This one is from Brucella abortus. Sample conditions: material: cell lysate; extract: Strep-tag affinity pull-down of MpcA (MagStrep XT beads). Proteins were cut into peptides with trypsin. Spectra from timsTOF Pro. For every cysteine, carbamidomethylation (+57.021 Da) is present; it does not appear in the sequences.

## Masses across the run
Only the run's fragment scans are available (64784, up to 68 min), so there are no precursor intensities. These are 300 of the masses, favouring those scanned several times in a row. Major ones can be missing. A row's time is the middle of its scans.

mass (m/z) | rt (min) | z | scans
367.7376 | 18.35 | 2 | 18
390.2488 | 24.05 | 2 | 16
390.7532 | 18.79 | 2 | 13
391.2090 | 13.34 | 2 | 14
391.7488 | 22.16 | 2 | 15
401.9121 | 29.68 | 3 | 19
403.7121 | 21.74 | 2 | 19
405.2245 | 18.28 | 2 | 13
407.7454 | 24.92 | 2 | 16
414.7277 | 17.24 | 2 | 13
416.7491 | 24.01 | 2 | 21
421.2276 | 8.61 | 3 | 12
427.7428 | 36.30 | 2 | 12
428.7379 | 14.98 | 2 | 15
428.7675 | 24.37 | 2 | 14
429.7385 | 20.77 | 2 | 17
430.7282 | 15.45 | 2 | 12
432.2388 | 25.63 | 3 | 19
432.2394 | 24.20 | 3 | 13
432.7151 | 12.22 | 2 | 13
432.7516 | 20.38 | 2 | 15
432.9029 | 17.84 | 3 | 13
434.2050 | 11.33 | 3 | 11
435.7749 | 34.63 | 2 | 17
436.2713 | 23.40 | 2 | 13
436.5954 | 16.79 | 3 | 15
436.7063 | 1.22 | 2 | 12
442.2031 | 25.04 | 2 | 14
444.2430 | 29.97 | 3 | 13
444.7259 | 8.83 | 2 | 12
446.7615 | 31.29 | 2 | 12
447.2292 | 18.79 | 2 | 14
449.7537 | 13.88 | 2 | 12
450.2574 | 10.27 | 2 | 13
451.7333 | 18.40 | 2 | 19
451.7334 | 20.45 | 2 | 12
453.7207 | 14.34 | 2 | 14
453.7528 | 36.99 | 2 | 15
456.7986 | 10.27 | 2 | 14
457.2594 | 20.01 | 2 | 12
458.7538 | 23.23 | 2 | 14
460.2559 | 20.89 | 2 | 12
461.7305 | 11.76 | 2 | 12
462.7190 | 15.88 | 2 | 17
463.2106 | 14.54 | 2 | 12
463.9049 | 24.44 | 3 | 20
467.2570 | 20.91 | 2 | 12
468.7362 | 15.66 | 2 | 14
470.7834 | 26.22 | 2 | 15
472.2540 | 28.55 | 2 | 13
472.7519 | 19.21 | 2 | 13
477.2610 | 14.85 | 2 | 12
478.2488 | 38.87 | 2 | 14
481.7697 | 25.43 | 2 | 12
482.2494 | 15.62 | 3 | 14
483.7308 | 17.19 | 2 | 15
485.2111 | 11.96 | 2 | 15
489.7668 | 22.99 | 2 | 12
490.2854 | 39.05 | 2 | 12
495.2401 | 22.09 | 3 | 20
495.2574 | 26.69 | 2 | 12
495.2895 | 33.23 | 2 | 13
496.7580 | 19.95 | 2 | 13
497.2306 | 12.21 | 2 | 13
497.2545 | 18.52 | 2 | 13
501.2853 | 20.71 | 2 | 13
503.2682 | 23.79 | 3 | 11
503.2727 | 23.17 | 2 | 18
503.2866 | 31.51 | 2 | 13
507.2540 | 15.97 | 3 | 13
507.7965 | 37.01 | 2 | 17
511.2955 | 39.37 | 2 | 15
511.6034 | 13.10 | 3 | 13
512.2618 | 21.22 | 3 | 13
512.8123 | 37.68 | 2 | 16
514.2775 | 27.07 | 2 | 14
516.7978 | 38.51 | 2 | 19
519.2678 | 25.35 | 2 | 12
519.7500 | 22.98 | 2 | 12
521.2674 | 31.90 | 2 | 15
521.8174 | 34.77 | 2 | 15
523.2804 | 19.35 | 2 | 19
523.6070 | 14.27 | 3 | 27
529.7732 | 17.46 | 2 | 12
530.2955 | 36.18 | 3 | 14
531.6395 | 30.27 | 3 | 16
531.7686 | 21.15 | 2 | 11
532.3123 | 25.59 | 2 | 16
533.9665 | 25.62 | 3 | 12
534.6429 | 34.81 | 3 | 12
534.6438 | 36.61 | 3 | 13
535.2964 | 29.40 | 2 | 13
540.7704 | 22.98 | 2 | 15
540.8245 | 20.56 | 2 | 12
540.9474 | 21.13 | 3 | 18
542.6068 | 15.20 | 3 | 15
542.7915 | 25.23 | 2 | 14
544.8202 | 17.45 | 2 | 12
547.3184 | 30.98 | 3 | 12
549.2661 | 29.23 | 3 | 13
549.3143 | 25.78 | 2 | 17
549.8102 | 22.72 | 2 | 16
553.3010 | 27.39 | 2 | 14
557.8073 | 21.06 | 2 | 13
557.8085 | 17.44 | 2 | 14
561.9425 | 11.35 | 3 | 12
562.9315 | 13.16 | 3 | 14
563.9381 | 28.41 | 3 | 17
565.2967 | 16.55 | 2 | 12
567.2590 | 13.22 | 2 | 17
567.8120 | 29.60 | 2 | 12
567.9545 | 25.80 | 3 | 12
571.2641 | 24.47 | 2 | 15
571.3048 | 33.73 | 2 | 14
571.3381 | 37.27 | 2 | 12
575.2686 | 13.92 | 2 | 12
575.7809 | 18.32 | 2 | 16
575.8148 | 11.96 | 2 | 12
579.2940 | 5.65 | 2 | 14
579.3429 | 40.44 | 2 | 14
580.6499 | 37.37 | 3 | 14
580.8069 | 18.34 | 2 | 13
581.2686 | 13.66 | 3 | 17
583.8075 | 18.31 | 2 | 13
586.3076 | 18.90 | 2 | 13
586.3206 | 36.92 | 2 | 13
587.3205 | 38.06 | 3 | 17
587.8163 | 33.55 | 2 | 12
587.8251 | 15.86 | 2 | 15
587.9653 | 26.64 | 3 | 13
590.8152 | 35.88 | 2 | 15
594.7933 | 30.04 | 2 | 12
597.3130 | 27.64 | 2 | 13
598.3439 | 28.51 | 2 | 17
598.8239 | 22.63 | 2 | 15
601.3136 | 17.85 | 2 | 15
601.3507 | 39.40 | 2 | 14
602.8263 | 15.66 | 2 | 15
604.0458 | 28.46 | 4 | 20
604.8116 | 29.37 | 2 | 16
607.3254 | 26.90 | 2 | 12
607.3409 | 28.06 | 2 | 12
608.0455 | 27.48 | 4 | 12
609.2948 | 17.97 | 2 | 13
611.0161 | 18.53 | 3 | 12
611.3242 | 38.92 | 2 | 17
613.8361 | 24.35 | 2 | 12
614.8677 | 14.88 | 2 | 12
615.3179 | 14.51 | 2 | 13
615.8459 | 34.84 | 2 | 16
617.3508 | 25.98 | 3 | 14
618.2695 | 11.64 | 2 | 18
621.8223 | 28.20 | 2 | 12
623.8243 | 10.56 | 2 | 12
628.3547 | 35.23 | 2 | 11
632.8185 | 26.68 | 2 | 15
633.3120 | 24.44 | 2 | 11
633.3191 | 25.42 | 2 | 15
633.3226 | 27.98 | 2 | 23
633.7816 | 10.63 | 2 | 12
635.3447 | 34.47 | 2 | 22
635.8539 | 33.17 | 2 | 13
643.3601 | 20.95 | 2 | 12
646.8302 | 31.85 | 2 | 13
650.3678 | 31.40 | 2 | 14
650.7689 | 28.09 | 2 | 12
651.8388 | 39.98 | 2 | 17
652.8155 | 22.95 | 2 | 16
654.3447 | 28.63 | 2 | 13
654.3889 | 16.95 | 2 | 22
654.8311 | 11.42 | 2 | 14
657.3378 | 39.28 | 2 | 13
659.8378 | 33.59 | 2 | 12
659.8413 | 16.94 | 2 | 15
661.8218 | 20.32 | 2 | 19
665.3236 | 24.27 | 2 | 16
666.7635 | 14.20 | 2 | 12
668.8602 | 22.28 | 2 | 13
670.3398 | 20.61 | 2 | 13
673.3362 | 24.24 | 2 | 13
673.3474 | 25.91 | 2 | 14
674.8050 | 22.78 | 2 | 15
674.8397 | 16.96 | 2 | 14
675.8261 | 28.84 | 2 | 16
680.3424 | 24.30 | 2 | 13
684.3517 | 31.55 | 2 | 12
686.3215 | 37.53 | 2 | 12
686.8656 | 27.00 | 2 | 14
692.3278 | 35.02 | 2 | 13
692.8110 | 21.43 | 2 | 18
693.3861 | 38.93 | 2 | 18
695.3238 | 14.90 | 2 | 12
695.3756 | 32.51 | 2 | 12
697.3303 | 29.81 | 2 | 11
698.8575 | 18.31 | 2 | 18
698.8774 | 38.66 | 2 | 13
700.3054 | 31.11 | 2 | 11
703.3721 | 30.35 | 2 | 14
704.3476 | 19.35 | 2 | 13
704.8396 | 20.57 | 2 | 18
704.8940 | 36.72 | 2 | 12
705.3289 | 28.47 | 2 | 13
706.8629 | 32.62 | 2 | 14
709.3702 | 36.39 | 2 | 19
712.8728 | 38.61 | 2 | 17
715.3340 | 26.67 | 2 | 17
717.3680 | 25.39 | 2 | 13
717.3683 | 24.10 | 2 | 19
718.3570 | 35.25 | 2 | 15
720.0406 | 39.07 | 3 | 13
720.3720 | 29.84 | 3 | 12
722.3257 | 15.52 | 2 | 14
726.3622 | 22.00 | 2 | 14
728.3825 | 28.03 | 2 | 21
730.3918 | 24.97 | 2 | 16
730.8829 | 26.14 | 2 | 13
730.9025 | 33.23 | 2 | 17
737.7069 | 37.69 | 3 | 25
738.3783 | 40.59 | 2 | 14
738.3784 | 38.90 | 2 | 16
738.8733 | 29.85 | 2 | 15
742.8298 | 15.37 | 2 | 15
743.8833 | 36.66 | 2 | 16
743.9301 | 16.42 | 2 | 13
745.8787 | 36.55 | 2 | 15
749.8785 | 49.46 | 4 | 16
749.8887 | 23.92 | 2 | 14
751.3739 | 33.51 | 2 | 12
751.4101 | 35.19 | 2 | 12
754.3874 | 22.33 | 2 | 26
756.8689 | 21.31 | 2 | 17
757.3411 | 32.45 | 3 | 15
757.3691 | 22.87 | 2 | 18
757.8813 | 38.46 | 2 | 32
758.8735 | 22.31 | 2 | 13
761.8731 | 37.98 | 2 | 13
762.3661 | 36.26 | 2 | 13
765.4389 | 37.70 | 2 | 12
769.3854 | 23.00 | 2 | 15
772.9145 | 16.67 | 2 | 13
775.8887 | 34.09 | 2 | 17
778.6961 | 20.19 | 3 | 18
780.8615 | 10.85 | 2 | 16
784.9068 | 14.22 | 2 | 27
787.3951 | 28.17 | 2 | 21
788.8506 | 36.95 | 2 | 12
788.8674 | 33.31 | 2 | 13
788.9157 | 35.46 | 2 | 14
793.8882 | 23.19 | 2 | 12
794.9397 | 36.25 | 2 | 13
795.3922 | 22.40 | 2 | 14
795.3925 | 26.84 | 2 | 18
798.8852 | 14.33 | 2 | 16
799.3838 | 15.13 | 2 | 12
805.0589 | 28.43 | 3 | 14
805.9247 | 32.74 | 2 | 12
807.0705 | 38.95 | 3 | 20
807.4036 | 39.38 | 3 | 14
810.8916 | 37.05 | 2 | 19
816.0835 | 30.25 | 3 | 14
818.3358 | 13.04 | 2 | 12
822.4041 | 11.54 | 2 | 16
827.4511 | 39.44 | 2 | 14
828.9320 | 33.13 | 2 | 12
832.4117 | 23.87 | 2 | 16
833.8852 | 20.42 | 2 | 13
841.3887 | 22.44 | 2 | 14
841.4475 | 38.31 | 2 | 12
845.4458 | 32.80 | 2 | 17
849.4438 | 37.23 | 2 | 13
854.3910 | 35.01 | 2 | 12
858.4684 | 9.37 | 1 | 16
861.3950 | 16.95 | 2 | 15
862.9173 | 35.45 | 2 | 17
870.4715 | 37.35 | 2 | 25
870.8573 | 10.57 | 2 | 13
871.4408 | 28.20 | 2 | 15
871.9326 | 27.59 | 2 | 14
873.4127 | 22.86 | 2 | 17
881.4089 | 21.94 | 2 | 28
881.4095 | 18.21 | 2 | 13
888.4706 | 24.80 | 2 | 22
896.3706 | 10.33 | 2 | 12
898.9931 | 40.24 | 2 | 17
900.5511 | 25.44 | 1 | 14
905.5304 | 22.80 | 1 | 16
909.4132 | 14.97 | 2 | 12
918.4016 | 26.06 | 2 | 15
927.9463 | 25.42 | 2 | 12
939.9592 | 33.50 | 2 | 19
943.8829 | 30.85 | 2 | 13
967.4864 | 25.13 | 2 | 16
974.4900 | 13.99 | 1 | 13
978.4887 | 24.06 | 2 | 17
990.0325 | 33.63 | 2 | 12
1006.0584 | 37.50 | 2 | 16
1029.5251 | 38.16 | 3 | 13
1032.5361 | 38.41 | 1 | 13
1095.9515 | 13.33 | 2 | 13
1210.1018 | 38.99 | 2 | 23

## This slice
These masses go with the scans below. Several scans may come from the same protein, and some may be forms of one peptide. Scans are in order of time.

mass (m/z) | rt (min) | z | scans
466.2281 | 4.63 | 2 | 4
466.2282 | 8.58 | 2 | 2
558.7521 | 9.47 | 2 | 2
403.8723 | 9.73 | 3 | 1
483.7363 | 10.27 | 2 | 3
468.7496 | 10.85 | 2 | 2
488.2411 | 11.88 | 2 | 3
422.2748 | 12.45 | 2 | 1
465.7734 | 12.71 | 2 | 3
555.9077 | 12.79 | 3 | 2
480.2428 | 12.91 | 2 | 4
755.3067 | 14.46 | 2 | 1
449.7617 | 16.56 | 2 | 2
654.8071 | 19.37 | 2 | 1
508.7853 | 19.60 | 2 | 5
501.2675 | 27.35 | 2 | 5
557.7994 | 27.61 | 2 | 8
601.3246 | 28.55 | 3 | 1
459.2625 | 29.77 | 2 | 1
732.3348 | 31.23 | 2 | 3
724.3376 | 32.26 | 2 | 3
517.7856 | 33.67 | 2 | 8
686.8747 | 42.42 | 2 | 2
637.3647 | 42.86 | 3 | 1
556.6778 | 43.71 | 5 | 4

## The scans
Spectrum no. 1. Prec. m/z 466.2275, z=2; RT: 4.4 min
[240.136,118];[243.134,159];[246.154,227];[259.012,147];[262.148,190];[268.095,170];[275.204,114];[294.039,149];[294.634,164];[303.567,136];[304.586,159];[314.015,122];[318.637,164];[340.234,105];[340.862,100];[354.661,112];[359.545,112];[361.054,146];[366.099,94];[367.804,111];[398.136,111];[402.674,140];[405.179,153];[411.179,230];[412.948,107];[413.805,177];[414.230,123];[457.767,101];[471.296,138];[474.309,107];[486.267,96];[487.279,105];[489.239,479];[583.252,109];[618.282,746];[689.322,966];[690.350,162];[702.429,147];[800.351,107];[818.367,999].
Peak identities: y2 +AR 246.154; y4 +QD 489.239; y5 +E 618.282; y6 +A 689.322; y7 +E 818.367; b2 +IE 243.134; y7-H2O 800.351
Possible sequences:
1) IEAEQDAR (confident, 99%)
Source protein: Transcription termination/antitermination protein NusA (nusA, Q57AA2)

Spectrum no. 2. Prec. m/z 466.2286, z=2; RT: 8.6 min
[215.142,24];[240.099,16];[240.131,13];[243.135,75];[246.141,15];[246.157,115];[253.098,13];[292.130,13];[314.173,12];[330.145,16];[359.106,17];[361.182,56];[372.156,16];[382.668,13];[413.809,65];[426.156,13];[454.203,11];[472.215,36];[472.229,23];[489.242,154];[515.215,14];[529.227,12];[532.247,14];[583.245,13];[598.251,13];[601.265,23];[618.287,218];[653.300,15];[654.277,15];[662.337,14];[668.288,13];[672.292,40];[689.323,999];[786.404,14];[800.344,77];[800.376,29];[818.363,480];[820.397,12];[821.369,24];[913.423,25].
Same precursor as scan 1, but 4 min later. The peaks in common include that scan's b2, y2, y4, y5, y6 and y7.
Peak identities: y2 +AR 246.157; y3 +D 361.182; y4 +Q 489.242; y5 +E 618.287; y6 +A 689.323; y7 +E 818.363; b2 +IE 243.135; b3 +A 314.173; y4-NH3 472.215; y5-NH3 601.265; y6-NH3 672.292; y7-H2O 800.344; b6-H2O 668.288; a2 215.142
Possible sequences:
1) IEAEQDAR (confident, 99%)
Source protein: Transcription termination/antitermination protein NusA (nusA, Q57AA2)

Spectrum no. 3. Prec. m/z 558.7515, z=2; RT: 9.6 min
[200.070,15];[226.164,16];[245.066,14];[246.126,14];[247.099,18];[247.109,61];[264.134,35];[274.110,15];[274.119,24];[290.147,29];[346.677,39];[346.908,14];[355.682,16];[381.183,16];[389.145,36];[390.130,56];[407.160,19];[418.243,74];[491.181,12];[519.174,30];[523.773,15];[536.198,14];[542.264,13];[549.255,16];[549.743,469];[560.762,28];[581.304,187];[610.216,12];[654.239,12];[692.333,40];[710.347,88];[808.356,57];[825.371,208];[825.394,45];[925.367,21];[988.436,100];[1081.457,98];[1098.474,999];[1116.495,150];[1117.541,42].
Peak identities: y2 +DR 290.147; y3 +K 418.243; y4 +Y 581.304; y5 +E 710.347; y5(2+) 355.682; y6 +D 825.371; y7 +Y 988.436; b3 +QYD 407.160; b4 +E 536.198; y5-H2O 692.333; y5-H2O(2+) 346.677; y6-NH3 808.356; b2-H2O 274.119; b3-H2O 389.145; b3-NH3 390.130; b4-NH3 519.174; b7-NH3 925.367; a2 264.134; prec-H2O(2+) 549.743; prec 1116.495
Possible sequences:
1) QYDEYKDR (confident, 99%)
Source protein: Transcription termination/antitermination protein NusA (nusA, Q57AA2)

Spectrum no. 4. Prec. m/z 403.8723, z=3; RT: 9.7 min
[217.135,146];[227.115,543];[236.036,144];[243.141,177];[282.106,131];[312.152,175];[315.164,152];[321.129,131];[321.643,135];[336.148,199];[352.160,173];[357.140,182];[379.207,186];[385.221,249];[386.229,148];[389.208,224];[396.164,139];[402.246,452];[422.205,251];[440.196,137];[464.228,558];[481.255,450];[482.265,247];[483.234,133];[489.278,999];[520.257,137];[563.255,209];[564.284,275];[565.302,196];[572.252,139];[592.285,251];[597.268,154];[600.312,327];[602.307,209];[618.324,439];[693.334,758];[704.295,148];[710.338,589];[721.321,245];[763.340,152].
Peak identities: y3 +NIR 402.246; y4 +S 489.278; y5 +E 618.324; b4 464.228; b5 +Q 592.285; b6 +E 721.321; y3-NH3 385.221; y5-H2O 600.312; b2-NH3 227.115; b6-NH3 704.295; b6-H2O(2+) 352.160; b7-NH3(2+) 396.164; a3 379.207; a6 693.334; internal SNI 315.164
Possible sequences:
1) SRYGQESNIR (fairly confident, 90%)
Source protein: Transcription termination/antitermination protein NusA (nusA, Q57AA2)

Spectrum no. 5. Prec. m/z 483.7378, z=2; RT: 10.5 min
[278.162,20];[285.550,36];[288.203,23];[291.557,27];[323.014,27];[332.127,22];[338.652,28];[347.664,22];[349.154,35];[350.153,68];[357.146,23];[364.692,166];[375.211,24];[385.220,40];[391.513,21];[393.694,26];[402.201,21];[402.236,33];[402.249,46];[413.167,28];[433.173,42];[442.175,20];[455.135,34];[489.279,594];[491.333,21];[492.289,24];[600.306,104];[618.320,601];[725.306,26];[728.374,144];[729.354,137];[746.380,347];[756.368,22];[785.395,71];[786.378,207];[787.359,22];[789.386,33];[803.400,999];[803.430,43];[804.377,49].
Compared with scan 4, the neutral mass is about 243.13 Da lighter. Shared peaks include scan 4's y3, y4 and y5. Moved by the same mass: scan 4's b5 to 349.154 (b3 here).
Peak identities: y2 +IR 288.203; y3 +N 402.249; y4 +S 489.279; y5 +E 618.320; y6 +Q 746.380; y7 +G 803.400; y7(2+) 402.201; b3 +YGQ 349.154; y3-NH3 385.220; y5-H2O 600.306; y6-H2O 728.374; y6-NH3 729.354; y6-H2O(2+) 364.692; y7-H2O 785.395; y7-NH3 786.378; y7-NH3(2+) 393.694; b3-NH3 332.127
Possible sequences:
1) YGQESNIR (confident, 99%)
Source protein: Transcription termination/antitermination protein NusA (nusA, Q57AA2)

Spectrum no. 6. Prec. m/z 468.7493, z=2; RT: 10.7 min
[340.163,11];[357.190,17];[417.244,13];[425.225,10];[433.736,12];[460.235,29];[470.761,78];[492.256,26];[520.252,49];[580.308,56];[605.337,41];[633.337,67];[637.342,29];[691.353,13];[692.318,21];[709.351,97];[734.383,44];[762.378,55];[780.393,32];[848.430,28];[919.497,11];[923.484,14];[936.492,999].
Peak identities: y3 +LER 417.244; y4 +Y 580.308; y5 +E 709.351; b3 +ARE 357.190; b4 +Y 520.252; b5 +L 633.337; b6 +E 762.378; y5-NH3 692.318; y6-NH3 848.430; b3-NH3 340.163; a4 492.256; a5 605.337; a6 734.383; prec-NH3(2+) 460.235; prec 936.492
Possible sequences:
1) AREYLER (confident, 99%)
Source protein: Transcription termination/antitermination protein NusA (nusA, Q57AA2)

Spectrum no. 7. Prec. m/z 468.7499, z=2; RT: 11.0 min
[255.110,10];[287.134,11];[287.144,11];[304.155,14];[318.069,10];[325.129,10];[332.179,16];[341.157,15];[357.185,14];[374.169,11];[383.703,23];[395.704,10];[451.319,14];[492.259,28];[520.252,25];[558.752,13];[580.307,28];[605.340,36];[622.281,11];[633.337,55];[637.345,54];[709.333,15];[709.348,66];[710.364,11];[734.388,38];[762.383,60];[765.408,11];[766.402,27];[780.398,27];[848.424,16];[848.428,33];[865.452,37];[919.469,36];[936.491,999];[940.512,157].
The same precursor as scan 6 and at about the same time. The peaks in common include that scan's b3, b4, b5, b6, y4 and y5.
Peak identities: y4 580.307; y5 +E 709.348; y6 +R 865.452; b3 +ARE 357.185; b4 +Y 520.252; b5 +L 633.337; b6 +E 762.383; y2-NH3 287.134; y6-NH3 848.428; a4 492.259; a5 605.340; a6 734.388; prec 936.491
Possible sequences:
1) AREYLER (confident, 99%)
Source protein: Transcription termination/antitermination protein NusA (nusA, Q57AA2)

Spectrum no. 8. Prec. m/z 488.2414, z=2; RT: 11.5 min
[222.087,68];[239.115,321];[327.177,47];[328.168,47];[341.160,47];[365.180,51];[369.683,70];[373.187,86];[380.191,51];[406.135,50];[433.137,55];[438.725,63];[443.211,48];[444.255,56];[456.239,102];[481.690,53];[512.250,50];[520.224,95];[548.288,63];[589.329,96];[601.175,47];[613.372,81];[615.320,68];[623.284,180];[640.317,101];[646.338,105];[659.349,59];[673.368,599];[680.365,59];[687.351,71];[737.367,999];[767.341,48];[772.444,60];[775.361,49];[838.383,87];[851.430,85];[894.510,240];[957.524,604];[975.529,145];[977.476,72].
Peak identities: y3 +M(ox)AK 365.180; y4 +F 512.250; y5 +Q 640.317; y6 +P 737.367; b2 +TH 239.115; y5-NH3 623.284; y6-CH4SO 673.368; prec-CH4SO(2+) 456.239; internal PQF 373.187; internal PQFM(ox) 520.224
Possible sequences:
1) THPQFM(ox)AK (confident, 99%)
Source protein: Transcription termination/antitermination protein NusA (nusA, Q57AA2)

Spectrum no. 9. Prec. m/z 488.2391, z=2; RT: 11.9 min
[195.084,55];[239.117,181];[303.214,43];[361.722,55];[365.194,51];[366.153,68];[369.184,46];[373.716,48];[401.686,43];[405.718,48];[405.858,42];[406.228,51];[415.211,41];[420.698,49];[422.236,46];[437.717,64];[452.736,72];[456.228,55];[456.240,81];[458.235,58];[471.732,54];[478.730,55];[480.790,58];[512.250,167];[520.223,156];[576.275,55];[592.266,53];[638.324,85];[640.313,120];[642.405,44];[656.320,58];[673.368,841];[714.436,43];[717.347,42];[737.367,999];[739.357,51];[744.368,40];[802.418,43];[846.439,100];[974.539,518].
The same precursor as scan 8 and at about the same time. Shared peaks include scan 8's b2, y4, y5 and y6.
Peak identities: y4 512.250; y5 +Q 640.313; y6 +P 737.367; y6(2+) 369.184; y7(2+) +H 437.717; b2 +TH 239.117; y6-CH4SO 673.368; y7-CH4SO(2+) 405.718; prec-CH4SO(2+) 456.240; internal PQFM(ox) 520.223
Possible sequences:
1) THPQFM(ox)AK (confident, 99%)
Source protein: Transcription termination/antitermination protein NusA (nusA, Q57AA2)

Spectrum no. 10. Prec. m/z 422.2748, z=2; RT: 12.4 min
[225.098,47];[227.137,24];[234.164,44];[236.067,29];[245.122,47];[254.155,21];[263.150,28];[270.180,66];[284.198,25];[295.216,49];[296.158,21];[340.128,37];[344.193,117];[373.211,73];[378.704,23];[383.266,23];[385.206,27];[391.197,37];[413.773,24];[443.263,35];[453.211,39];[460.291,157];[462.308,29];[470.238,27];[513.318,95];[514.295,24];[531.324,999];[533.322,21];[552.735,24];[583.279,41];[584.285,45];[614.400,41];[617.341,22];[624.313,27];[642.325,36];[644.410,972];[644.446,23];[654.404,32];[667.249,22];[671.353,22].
Peak identities: y4 460.291; y5 +A 531.324; y6 +I 644.410; y2-NH3 245.122; y3-NH3 344.193; y4-NH3 443.263; y5-H2O 513.318; y5-NH3 514.295; b3-H2O 295.216; internal AVV 270.180; internal IAV 284.198; internal IAVV 383.266
Possible sequences:
1) AKIAVVSR (fairly confident, 90%)
Source protein: Transcription termination/antitermination protein NusA (nusA, Q57AA2)

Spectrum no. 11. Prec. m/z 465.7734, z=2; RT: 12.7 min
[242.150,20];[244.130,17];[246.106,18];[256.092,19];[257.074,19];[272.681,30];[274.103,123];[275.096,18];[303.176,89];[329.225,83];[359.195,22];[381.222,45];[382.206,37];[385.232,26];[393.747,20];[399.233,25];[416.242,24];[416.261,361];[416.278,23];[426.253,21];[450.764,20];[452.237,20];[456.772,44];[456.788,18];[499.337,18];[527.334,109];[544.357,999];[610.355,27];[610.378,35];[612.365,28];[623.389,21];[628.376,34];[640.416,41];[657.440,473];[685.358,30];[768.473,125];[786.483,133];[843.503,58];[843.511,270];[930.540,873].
Peak identities: y2 +QR 303.176; y3 +L 416.261; y4 +K 544.357; y4(2+) 272.681; y5 +I 657.440; y5(2+) 329.225; y6 +E 786.483; y6(2+) 393.747; y7 +G 843.503; b3 +SGE 274.103; y3-NH3 399.233; y4-NH3 527.334; y5-NH3 640.416; y6-H2O 768.473; y6-NH3(2+) 385.232; b3-H2O 256.092; b6-H2O 610.355; a3 246.106; prec-H2O(2+) 456.772; prec 930.540; internal LQ 242.150
Possible sequences:
1) SGEIKLQR (confident, 99%)
Source protein: Transcription termination/antitermination protein NusA (nusA, Q57AA2)

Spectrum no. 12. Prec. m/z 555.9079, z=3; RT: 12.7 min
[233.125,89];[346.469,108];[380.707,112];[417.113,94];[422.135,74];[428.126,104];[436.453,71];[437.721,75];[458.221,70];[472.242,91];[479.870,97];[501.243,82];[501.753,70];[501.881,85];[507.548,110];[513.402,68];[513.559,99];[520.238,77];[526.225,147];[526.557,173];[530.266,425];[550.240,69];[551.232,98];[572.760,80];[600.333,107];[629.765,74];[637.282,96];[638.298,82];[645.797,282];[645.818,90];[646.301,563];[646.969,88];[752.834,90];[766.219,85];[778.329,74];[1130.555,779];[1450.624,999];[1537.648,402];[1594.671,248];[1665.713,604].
Peak identities: y7(2+) 437.721; y8(2+) +Q 501.753; y9(2+) +G 530.266; y10 +A 1130.555; y11(2+) +C 645.797; y12 +C 1450.624; y13 +S 1537.648; y14 +G 1594.671; y11-NH3(2+) 637.282; prec 1665.713
Possible sequences:
1) AGSCCAGQDIEDARR (confident, 99%)
Source protein: tRNA-specific 2-thiouridylase MnmA (mnmA, Q57BT1)

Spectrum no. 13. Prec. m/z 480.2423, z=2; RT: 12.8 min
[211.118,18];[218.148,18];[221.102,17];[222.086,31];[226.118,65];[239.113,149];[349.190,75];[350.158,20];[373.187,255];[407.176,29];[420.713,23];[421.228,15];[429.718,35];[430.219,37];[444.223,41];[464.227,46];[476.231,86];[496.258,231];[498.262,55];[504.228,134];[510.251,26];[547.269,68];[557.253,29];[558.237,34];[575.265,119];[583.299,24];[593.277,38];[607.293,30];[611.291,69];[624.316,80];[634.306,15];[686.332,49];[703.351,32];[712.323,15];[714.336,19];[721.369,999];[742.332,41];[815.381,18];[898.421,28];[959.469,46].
Against scan 9, the neutral mass is about 15.99 Da lighter. The peaks in common include scan 9's b2. Shifted by that mass, divided by the ion's charge: scan 9's y4 to 496.258, y5 to 624.316, y6 to 721.369, y7(2+) to 429.718.
Peak identities: y2 +AK 218.148; y3 +M 349.190; y4 +F 496.258; y5 +Q 624.316; y6 +P 721.369; y7(2+) +H 429.718; b2 +TH 239.113; b4 +PQ 464.227; b5 +F 611.291; b6 +M 742.332; y5-NH3 607.293; b2-H2O 221.102; b5-H2O 593.277; a2 211.118; a5 583.299; a6 714.336; prec 959.469; internal PQ 226.118; internal PQF 373.187; internal QFM 407.176; internal PQFM 504.228; internal PQFMA 575.265; y7(2+) isotope 430.219
Possible sequences:
1) THPQFMAK (confident, 99%)
Source protein: Transcription termination/antitermination protein NusA (nusA, Q57AA2)

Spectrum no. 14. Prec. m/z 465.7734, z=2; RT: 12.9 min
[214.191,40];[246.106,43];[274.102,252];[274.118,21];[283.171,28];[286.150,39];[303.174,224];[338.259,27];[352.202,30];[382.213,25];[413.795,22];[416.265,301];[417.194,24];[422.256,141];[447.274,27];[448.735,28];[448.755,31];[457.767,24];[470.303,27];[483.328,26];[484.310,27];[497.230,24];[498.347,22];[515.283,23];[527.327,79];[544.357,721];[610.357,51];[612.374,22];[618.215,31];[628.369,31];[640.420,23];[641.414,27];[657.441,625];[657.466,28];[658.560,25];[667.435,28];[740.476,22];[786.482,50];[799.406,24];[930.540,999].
The same precursor as scan 11 and at about the same time. The peaks in common include that scan's b3, y2, y3, y4, y5 and y6.
Peak identities: y2 +QR 303.174; y3 +L 416.265; y4 +K 544.357; y5 +I 657.441; y6 +E 786.482; y7(2+) +G 422.256; b3 +SGE 274.102; b5 +IK 515.283; b6 +L 628.369; y2-NH3 286.150; y4-NH3 527.327; y5-NH3 640.420; b6-H2O 610.357; a3 246.106; prec 930.540; internal IKLQ 483.328; internal EIKL 484.310
Possible sequences:
1) SGEIKLQR (confident, 99%)
Source protein: Transcription termination/antitermination protein NusA (nusA, Q57AA2)

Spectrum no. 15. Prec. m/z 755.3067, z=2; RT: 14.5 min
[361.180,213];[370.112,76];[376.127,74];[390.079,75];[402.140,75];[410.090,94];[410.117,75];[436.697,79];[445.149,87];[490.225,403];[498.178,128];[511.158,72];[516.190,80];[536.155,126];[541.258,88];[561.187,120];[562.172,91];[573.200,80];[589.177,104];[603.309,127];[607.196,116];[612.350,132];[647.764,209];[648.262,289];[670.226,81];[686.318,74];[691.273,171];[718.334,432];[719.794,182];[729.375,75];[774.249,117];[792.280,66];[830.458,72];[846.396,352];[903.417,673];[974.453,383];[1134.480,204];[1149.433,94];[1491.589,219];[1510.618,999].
Peak identities: y3 +DAR 361.180; y4 +E 490.225; y5 +I 603.309; y6 +D 718.334; y7 +Q 846.396; y8 +G 903.417; y9 +A 974.453; y10 +C 1134.480; y11(2+) +C 647.764; y12(2+) +S 691.273; y13(2+) +G 719.794; b4 376.127; b5 +C 536.155; b6 +A 607.196; b8 +GQ 792.280; b11 +DIE 1149.433; b6-H2O 589.177; y11(2+) isotope 648.262
Possible sequences:
1) AGSCCAGQDIEDAR (confident, 99%)
Source protein: tRNA-specific 2-thiouridylase MnmA (mnmA, Q57BT1)

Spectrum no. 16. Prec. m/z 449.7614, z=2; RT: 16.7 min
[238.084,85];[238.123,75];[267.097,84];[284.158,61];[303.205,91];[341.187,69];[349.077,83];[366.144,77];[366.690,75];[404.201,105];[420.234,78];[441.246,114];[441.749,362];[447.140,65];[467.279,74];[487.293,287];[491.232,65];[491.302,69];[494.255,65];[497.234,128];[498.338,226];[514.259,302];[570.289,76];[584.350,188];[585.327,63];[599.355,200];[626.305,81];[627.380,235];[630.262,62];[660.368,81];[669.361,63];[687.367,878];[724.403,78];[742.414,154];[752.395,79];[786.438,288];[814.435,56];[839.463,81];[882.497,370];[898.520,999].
Peak identities: y4 498.338; y5 +E 627.380; b4 514.259; b6 +IP 724.403; b4-NH3 497.234; prec-NH3(2+) 441.246
Possible sequences:
1) RDELIPR (confident, 99%)
Source protein: Transcription termination/antitermination protein NusA (nusA, Q57AA2)

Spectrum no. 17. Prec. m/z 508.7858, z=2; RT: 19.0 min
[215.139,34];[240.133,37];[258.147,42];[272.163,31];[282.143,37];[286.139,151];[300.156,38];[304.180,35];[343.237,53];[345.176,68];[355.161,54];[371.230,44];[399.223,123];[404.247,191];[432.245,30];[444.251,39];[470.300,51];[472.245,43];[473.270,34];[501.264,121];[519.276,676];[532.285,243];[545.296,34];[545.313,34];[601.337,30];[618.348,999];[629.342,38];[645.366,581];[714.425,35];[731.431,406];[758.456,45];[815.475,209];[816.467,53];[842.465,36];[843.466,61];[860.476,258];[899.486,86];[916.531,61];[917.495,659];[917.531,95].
Peak identities: y4 404.247; y5 +N(deam) 519.276; y6 +V 618.348; y7 +I 731.431; y8 +E 860.476; y9 +G 917.495; b3 +VGE 286.139; b4 +I 399.223; y5-H2O 501.264; y8-H2O 842.465; y9-H2O 899.486; a3 258.147; a4 371.230; internal GEI-H2O 282.143; internal GEI 300.156
Possible sequences:
1) VGEIVN(deam)GTVK (confident, 99%)
Source protein: Transcription termination/antitermination protein NusA (nusA, Q57AA2)

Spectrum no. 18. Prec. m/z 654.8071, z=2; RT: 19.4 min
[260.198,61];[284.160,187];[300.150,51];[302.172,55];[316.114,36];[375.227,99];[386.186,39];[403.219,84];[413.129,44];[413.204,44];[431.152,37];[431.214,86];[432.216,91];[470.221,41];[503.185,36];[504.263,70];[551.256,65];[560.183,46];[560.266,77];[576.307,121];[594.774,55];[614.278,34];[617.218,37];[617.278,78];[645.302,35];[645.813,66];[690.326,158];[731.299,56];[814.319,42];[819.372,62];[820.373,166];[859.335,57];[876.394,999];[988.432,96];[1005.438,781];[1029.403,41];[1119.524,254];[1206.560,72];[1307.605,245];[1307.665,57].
Peak identities: no ion series assigned
Possible sequences: none found
A peptide near this m/z would explain some peaks: TSLEGEDAEDIK, charge 2, m/z 653.80; its peaks: y2 260.198; b3 302.172; y3 375.227; b4 431.214; y4 504.263; b6 617.278; y6 690.326; y7 819.372; y8 876.394; y9 1005.438

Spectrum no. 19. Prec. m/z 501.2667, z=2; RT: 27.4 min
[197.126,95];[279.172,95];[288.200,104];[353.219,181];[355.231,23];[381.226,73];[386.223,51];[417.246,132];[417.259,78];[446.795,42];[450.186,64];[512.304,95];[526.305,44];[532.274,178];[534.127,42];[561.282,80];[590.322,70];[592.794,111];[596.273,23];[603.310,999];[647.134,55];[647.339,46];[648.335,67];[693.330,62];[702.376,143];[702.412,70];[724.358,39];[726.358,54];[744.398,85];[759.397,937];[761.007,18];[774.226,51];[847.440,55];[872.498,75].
Peak identities: y2 +LR 288.200; y3 +E 417.246; y4 +D 532.274; y5 +A 603.310; y6 +V 702.376; y7 +G 759.397; y8 +L 872.498
Possible sequences:
1) ELGVADELR (confident, 99%)
Source protein: Transcription termination/antitermination protein NusA (nusA, Q57AA2)

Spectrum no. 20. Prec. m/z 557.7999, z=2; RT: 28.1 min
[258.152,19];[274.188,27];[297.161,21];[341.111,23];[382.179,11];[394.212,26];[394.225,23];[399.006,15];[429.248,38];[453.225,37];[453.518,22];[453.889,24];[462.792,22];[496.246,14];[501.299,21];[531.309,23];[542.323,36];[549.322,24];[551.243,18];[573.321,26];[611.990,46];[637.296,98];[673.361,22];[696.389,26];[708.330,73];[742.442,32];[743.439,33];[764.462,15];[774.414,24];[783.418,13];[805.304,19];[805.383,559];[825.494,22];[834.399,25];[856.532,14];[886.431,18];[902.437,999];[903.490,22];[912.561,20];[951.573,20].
Peak identities: y5 637.296; y6 +A 708.330; y7 +P 805.383; y8 +P 902.437
Possible sequences:
1) IVPPADEFAR (fairly confident, 90%)
Source protein: pyridoxal kinase (BruAb1_1809, Q57B60)

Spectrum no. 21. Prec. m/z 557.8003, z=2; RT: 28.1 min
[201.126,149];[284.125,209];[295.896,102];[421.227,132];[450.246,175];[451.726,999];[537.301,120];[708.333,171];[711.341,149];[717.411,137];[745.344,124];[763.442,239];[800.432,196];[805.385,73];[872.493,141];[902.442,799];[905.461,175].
Same precursor as scan 20 and at about the same time. The peaks in common include that scan's y6, y7 and y8.
Peak identities: y6 708.333; y7 +P 805.385; y8 +P 902.442; y8(2+) 451.726; internal PAD 284.125
Possible sequences:
1) IVPPADEFAR (fairly confident, 90%)
Source protein: pyridoxal kinase (BruAb1_1809, Q57B60)

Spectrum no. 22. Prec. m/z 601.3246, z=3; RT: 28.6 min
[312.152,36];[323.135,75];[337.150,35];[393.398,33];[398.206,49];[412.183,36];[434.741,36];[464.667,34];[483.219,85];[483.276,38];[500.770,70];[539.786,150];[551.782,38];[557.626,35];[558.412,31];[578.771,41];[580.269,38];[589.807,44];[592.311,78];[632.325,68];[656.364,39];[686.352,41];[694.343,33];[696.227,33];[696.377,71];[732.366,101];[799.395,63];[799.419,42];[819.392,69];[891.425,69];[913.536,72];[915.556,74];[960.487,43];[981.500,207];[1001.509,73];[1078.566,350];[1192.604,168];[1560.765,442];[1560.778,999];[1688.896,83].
Peak identities: y6 696.377; y9 +GDI 981.500; y10 +P 1078.566; y10(2+) 539.786; y11 +N 1192.604; y12(2+) +A 632.325; y14(2+) +EA 732.366; y15 +P 1560.778; y16 +K 1688.896; internal PEAAN 483.219; internal PEAANP 580.269
Possible sequences:
1) LKPEAANPGDIVHIDGR (confident, 99%)
Source protein: tRNA-specific 2-thiouridylase MnmA (mnmA, Q57BT1)

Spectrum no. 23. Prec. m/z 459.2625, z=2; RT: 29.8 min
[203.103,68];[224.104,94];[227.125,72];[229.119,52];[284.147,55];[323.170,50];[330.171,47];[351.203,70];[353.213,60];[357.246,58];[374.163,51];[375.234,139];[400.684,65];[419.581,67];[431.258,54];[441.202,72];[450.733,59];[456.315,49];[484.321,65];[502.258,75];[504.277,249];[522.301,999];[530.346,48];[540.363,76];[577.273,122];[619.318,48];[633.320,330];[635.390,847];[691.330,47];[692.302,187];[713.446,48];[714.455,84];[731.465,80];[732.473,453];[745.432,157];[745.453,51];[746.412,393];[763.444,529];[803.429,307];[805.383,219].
Peak identities: y3 +LSR 375.234; y4 +F 522.301; y5 +I 635.390; y6 +Q 763.444; y6-H2O 745.432; y6-NH3 746.412
Possible sequences:
1) GPQIFLSR (confident, 99%)
Source protein: Transcription termination/antitermination protein NusA (nusA, Q57AA2)

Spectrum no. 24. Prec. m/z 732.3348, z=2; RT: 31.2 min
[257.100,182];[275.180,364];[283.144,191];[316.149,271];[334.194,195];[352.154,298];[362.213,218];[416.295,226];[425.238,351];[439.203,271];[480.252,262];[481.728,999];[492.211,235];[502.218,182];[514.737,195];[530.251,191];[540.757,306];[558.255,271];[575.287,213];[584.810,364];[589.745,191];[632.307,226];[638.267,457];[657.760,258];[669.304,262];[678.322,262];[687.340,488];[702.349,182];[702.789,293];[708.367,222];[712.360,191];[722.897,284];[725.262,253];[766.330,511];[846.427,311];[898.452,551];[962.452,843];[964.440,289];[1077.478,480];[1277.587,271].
Peak identities: y5 638.267; y7 +GA 766.330; y9 +PV 962.452; y9(2+) 481.728; y10 +D 1077.478; y12 +SI 1277.587; b5 502.218; y9-CH4SO 898.452; internal SID 316.149; internal IDPV 425.238
Possible sequences:
1) DASIDPVGACVGM(ox)R (fairly confident, 90%)
Source protein: Transcription termination/antitermination protein NusA (nusA, Q57AA2)

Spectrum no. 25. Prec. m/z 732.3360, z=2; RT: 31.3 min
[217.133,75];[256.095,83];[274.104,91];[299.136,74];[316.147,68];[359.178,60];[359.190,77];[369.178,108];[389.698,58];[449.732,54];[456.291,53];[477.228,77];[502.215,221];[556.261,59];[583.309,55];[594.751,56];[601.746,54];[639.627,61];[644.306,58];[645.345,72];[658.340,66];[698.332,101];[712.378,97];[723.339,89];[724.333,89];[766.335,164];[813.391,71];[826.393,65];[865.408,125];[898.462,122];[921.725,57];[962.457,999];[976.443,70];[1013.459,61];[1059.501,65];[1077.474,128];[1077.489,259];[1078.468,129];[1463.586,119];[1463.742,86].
Same precursor as scan 24 and at about the same time. Shared peaks include scan 24's b5, y7, y9 and y10.
Peak identities: y7 766.335; y8 +V 865.408; y9 +P 962.457; y10 +D 1077.489; b3 +DAS 274.104; b5 +ID 502.215; b7 +PV 698.332; b9 +GA 826.393; y9-CH4SO 898.462; b3-H2O 256.095; b4-H2O 369.178; prec-H2O(2+) 723.339
Possible sequences:
1) DASIDPVGACVGM(ox)R (fairly confident, 90%)
Source protein: Transcription termination/antitermination protein NusA (nusA, Q57AA2)

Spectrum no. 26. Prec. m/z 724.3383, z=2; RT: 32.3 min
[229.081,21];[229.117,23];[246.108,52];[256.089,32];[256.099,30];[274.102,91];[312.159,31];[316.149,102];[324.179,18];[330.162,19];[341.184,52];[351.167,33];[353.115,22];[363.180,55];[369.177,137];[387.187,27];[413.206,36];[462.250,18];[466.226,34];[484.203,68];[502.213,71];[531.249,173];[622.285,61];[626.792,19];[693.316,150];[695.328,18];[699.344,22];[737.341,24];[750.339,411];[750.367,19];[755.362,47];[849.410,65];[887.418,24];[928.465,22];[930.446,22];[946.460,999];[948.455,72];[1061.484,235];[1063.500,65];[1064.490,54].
Compared with scan 24, this peptide measures about 15.99 Da lighter. Shared peaks include that scan's b5. Shifted by that mass: that scan's y5 to 622.285, y7 to 750.339, y9 to 946.460, y10 to 1061.484.
Peak identities: y3 +GMR 363.180; y4 +V 462.250; y5 +C 622.285; y6 +A 693.316; y7 +G 750.339; y8 +V 849.410; y9 +P 946.460; y10 +D 1061.484; y10(2+) 531.249; b3 +DAS 274.102; b4 +I 387.187; b5 +D 502.213; b8 +PVG 755.362; b3-H2O 256.089; b4-H2O 369.177; b5-H2O 484.203; b8-H2O 737.341; a3 246.108; internal ID 229.117; internal SID 316.149; internal SIDP 413.206
Possible sequences:
1) DASIDPVGACVGMR (confident, 99%)
Source protein: Transcription termination/antitermination protein NusA (nusA, Q57AA2)

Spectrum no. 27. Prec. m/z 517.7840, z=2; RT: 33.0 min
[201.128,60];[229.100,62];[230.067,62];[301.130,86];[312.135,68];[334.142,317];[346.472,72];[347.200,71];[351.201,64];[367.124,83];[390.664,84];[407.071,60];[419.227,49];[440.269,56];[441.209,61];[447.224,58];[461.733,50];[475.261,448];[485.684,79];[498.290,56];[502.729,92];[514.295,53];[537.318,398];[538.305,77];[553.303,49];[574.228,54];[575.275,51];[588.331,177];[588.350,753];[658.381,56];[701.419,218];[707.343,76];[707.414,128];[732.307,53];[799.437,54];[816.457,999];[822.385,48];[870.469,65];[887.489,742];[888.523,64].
Peak identities: y3 +TAR 347.200; y4 +Q 475.261; y5 +L 588.350; y6 +L 701.419; y7 +D 816.457; y8 +A 887.489; b3 +FAD 334.142; b4 +L 447.224; y7-NH3 799.437; y8-NH3 870.469; a4 419.227
Possible sequences:
1) FADLLQTAR (confident, 99%)
Source protein: tRNA-specific 2-thiouridylase MnmA (mnmA, Q57BT1)

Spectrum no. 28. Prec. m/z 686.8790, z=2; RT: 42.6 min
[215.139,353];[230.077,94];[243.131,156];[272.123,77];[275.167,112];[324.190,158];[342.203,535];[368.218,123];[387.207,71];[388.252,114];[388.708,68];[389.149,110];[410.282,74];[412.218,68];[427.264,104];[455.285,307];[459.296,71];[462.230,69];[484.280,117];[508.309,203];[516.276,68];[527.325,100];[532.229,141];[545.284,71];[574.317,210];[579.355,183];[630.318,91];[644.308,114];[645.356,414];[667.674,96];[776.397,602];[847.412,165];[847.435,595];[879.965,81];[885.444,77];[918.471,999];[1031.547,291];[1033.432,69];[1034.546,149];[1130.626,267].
Peak identities: y2 +QK 275.167; y3 +I 388.252; y4 +A 459.296; y5 +D 574.317; y6 +A 645.356; y7 +M 776.397; y7(2+) 388.708; y8 +A 847.435; y9 +A 918.471; y10 +L 1031.547; y10(2+) 516.276; y11 +V 1130.626; b2 +EI 243.131; b3 +V 342.203; b4 +L 455.285; b3-H2O 324.190; b5-H2O 508.309; b6-H2O 579.355; a2 215.139; internal LAAM 387.207; internal AMAD 389.149
Possible sequences:
1) EIVLAAMADAIQK (confident, 99%)
Source protein: Transcription termination/antitermination protein NusA (nusA, Q57AA2)

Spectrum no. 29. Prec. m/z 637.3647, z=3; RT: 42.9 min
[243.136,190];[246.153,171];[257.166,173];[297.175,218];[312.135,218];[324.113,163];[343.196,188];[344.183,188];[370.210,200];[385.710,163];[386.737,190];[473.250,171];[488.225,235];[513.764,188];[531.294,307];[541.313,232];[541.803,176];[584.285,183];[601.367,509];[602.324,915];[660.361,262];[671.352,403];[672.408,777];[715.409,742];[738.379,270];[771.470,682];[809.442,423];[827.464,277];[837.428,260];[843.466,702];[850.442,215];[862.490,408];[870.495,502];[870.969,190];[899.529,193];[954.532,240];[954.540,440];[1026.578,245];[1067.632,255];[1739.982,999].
Peak identities: y2 +AR 246.153; y5 +DAV 531.294; y6 +A 602.324; y7 +I 715.409; y8 +Q 843.466; y16 1739.982; y16(2+) 870.495; b9 954.540; b10 +L 1067.632
Possible sequences:
1) AVSANRLELLQIADAVAR (fairly confident, 90%)
Source protein: Transcription termination/antitermination protein NusA (nusA, Q57AA2)
Probable second peptide in the scan: QVGAPMPGVISTVAVVAGQK, charge 3, m/z 637.03; its peaks: b6 584.285; y6 601.367; y7 672.408; y8 771.470; b9 837.428

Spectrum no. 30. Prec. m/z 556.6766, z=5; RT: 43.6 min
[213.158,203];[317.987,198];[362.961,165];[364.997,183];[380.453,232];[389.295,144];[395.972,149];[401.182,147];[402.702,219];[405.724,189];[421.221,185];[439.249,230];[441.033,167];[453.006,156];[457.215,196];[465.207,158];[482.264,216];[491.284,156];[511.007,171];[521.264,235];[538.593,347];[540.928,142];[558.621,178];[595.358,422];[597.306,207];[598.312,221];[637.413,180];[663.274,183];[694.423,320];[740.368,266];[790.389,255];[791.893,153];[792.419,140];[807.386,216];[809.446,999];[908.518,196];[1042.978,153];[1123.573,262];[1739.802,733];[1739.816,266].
Peak identities: no ion series assigned
Possible sequences: no confident match
A peptide near this m/z would explain some peaks: LVRPEVDVMCTAFHDNEETFLKK, charge 5, m/z 556.48; its peaks: b2 213.158; b5 595.358; b6 694.423; b7 809.446; b8 908.518; y14 1739.802

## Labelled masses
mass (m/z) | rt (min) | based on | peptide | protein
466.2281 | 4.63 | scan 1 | IEAEQDAR | nusA
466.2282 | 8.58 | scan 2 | IEAEQDAR | nusA
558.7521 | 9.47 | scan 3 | QYDEYKDR | nusA
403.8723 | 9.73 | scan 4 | SRYGQESNIR | nusA
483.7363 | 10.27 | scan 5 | YGQESNIR | nusA
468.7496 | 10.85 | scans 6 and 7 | AREYLER | nusA
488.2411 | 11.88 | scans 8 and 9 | THPQFM(ox)AK | nusA
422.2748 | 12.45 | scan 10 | AKIAVVSR | nusA
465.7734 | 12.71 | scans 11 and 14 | SGEIKLQR | nusA
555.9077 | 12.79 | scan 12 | AGSCCAGQDIEDARR | mnmA
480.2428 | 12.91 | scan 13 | THPQFMAK | nusA
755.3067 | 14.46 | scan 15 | AGSCCAGQDIEDAR | mnmA
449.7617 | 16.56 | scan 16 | RDELIPR | nusA
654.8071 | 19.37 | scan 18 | unknown | -
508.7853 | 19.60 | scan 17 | VGEIVN(deam)GTVK | nusA
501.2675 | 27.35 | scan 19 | ELGVADELR | nusA
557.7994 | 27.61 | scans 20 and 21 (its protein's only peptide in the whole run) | IVPPADEFAR | pyridoxal kinase (Q57B60) (rests on one peptide)
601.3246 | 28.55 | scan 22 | LKPEAANPGDIVHIDGR | mnmA
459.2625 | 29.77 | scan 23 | GPQIFLSR | nusA
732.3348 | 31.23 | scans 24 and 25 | DASIDPVGACVGM(ox)R | nusA
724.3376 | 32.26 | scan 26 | DASIDPVGACVGMR | nusA
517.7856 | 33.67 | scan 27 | FADLLQTAR | mnmA
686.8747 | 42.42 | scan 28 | EIVLAAMADAIQK | nusA
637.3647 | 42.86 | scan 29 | AVSANRLELLQIADAVAR | nusA
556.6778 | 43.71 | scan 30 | unknown | -

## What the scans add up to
- Scans 1, 2, 3, 4, 5, 6, 7, 8, 9, 10, 11, 13, 14, 16, 17, 19, 23, 24, 25, 26, 28 and 29: 15 peptides of Transcription termination/antitermination protein NusA (nusA, Q57AA2). These scans cover residues 2-19, 26-38, 42-51, 58-65, 131-148, 168-174, 196-211, 238-259, 414-428 and 431-439 of its 537 residues.
- Scans 12, 15, 22 and 27: 4 peptides of tRNA-specific 2-thiouridylase MnmA (mnmA, Q57BT1). These scans cover residues 58-72, 120-128 and 224-240 of its 398 residues.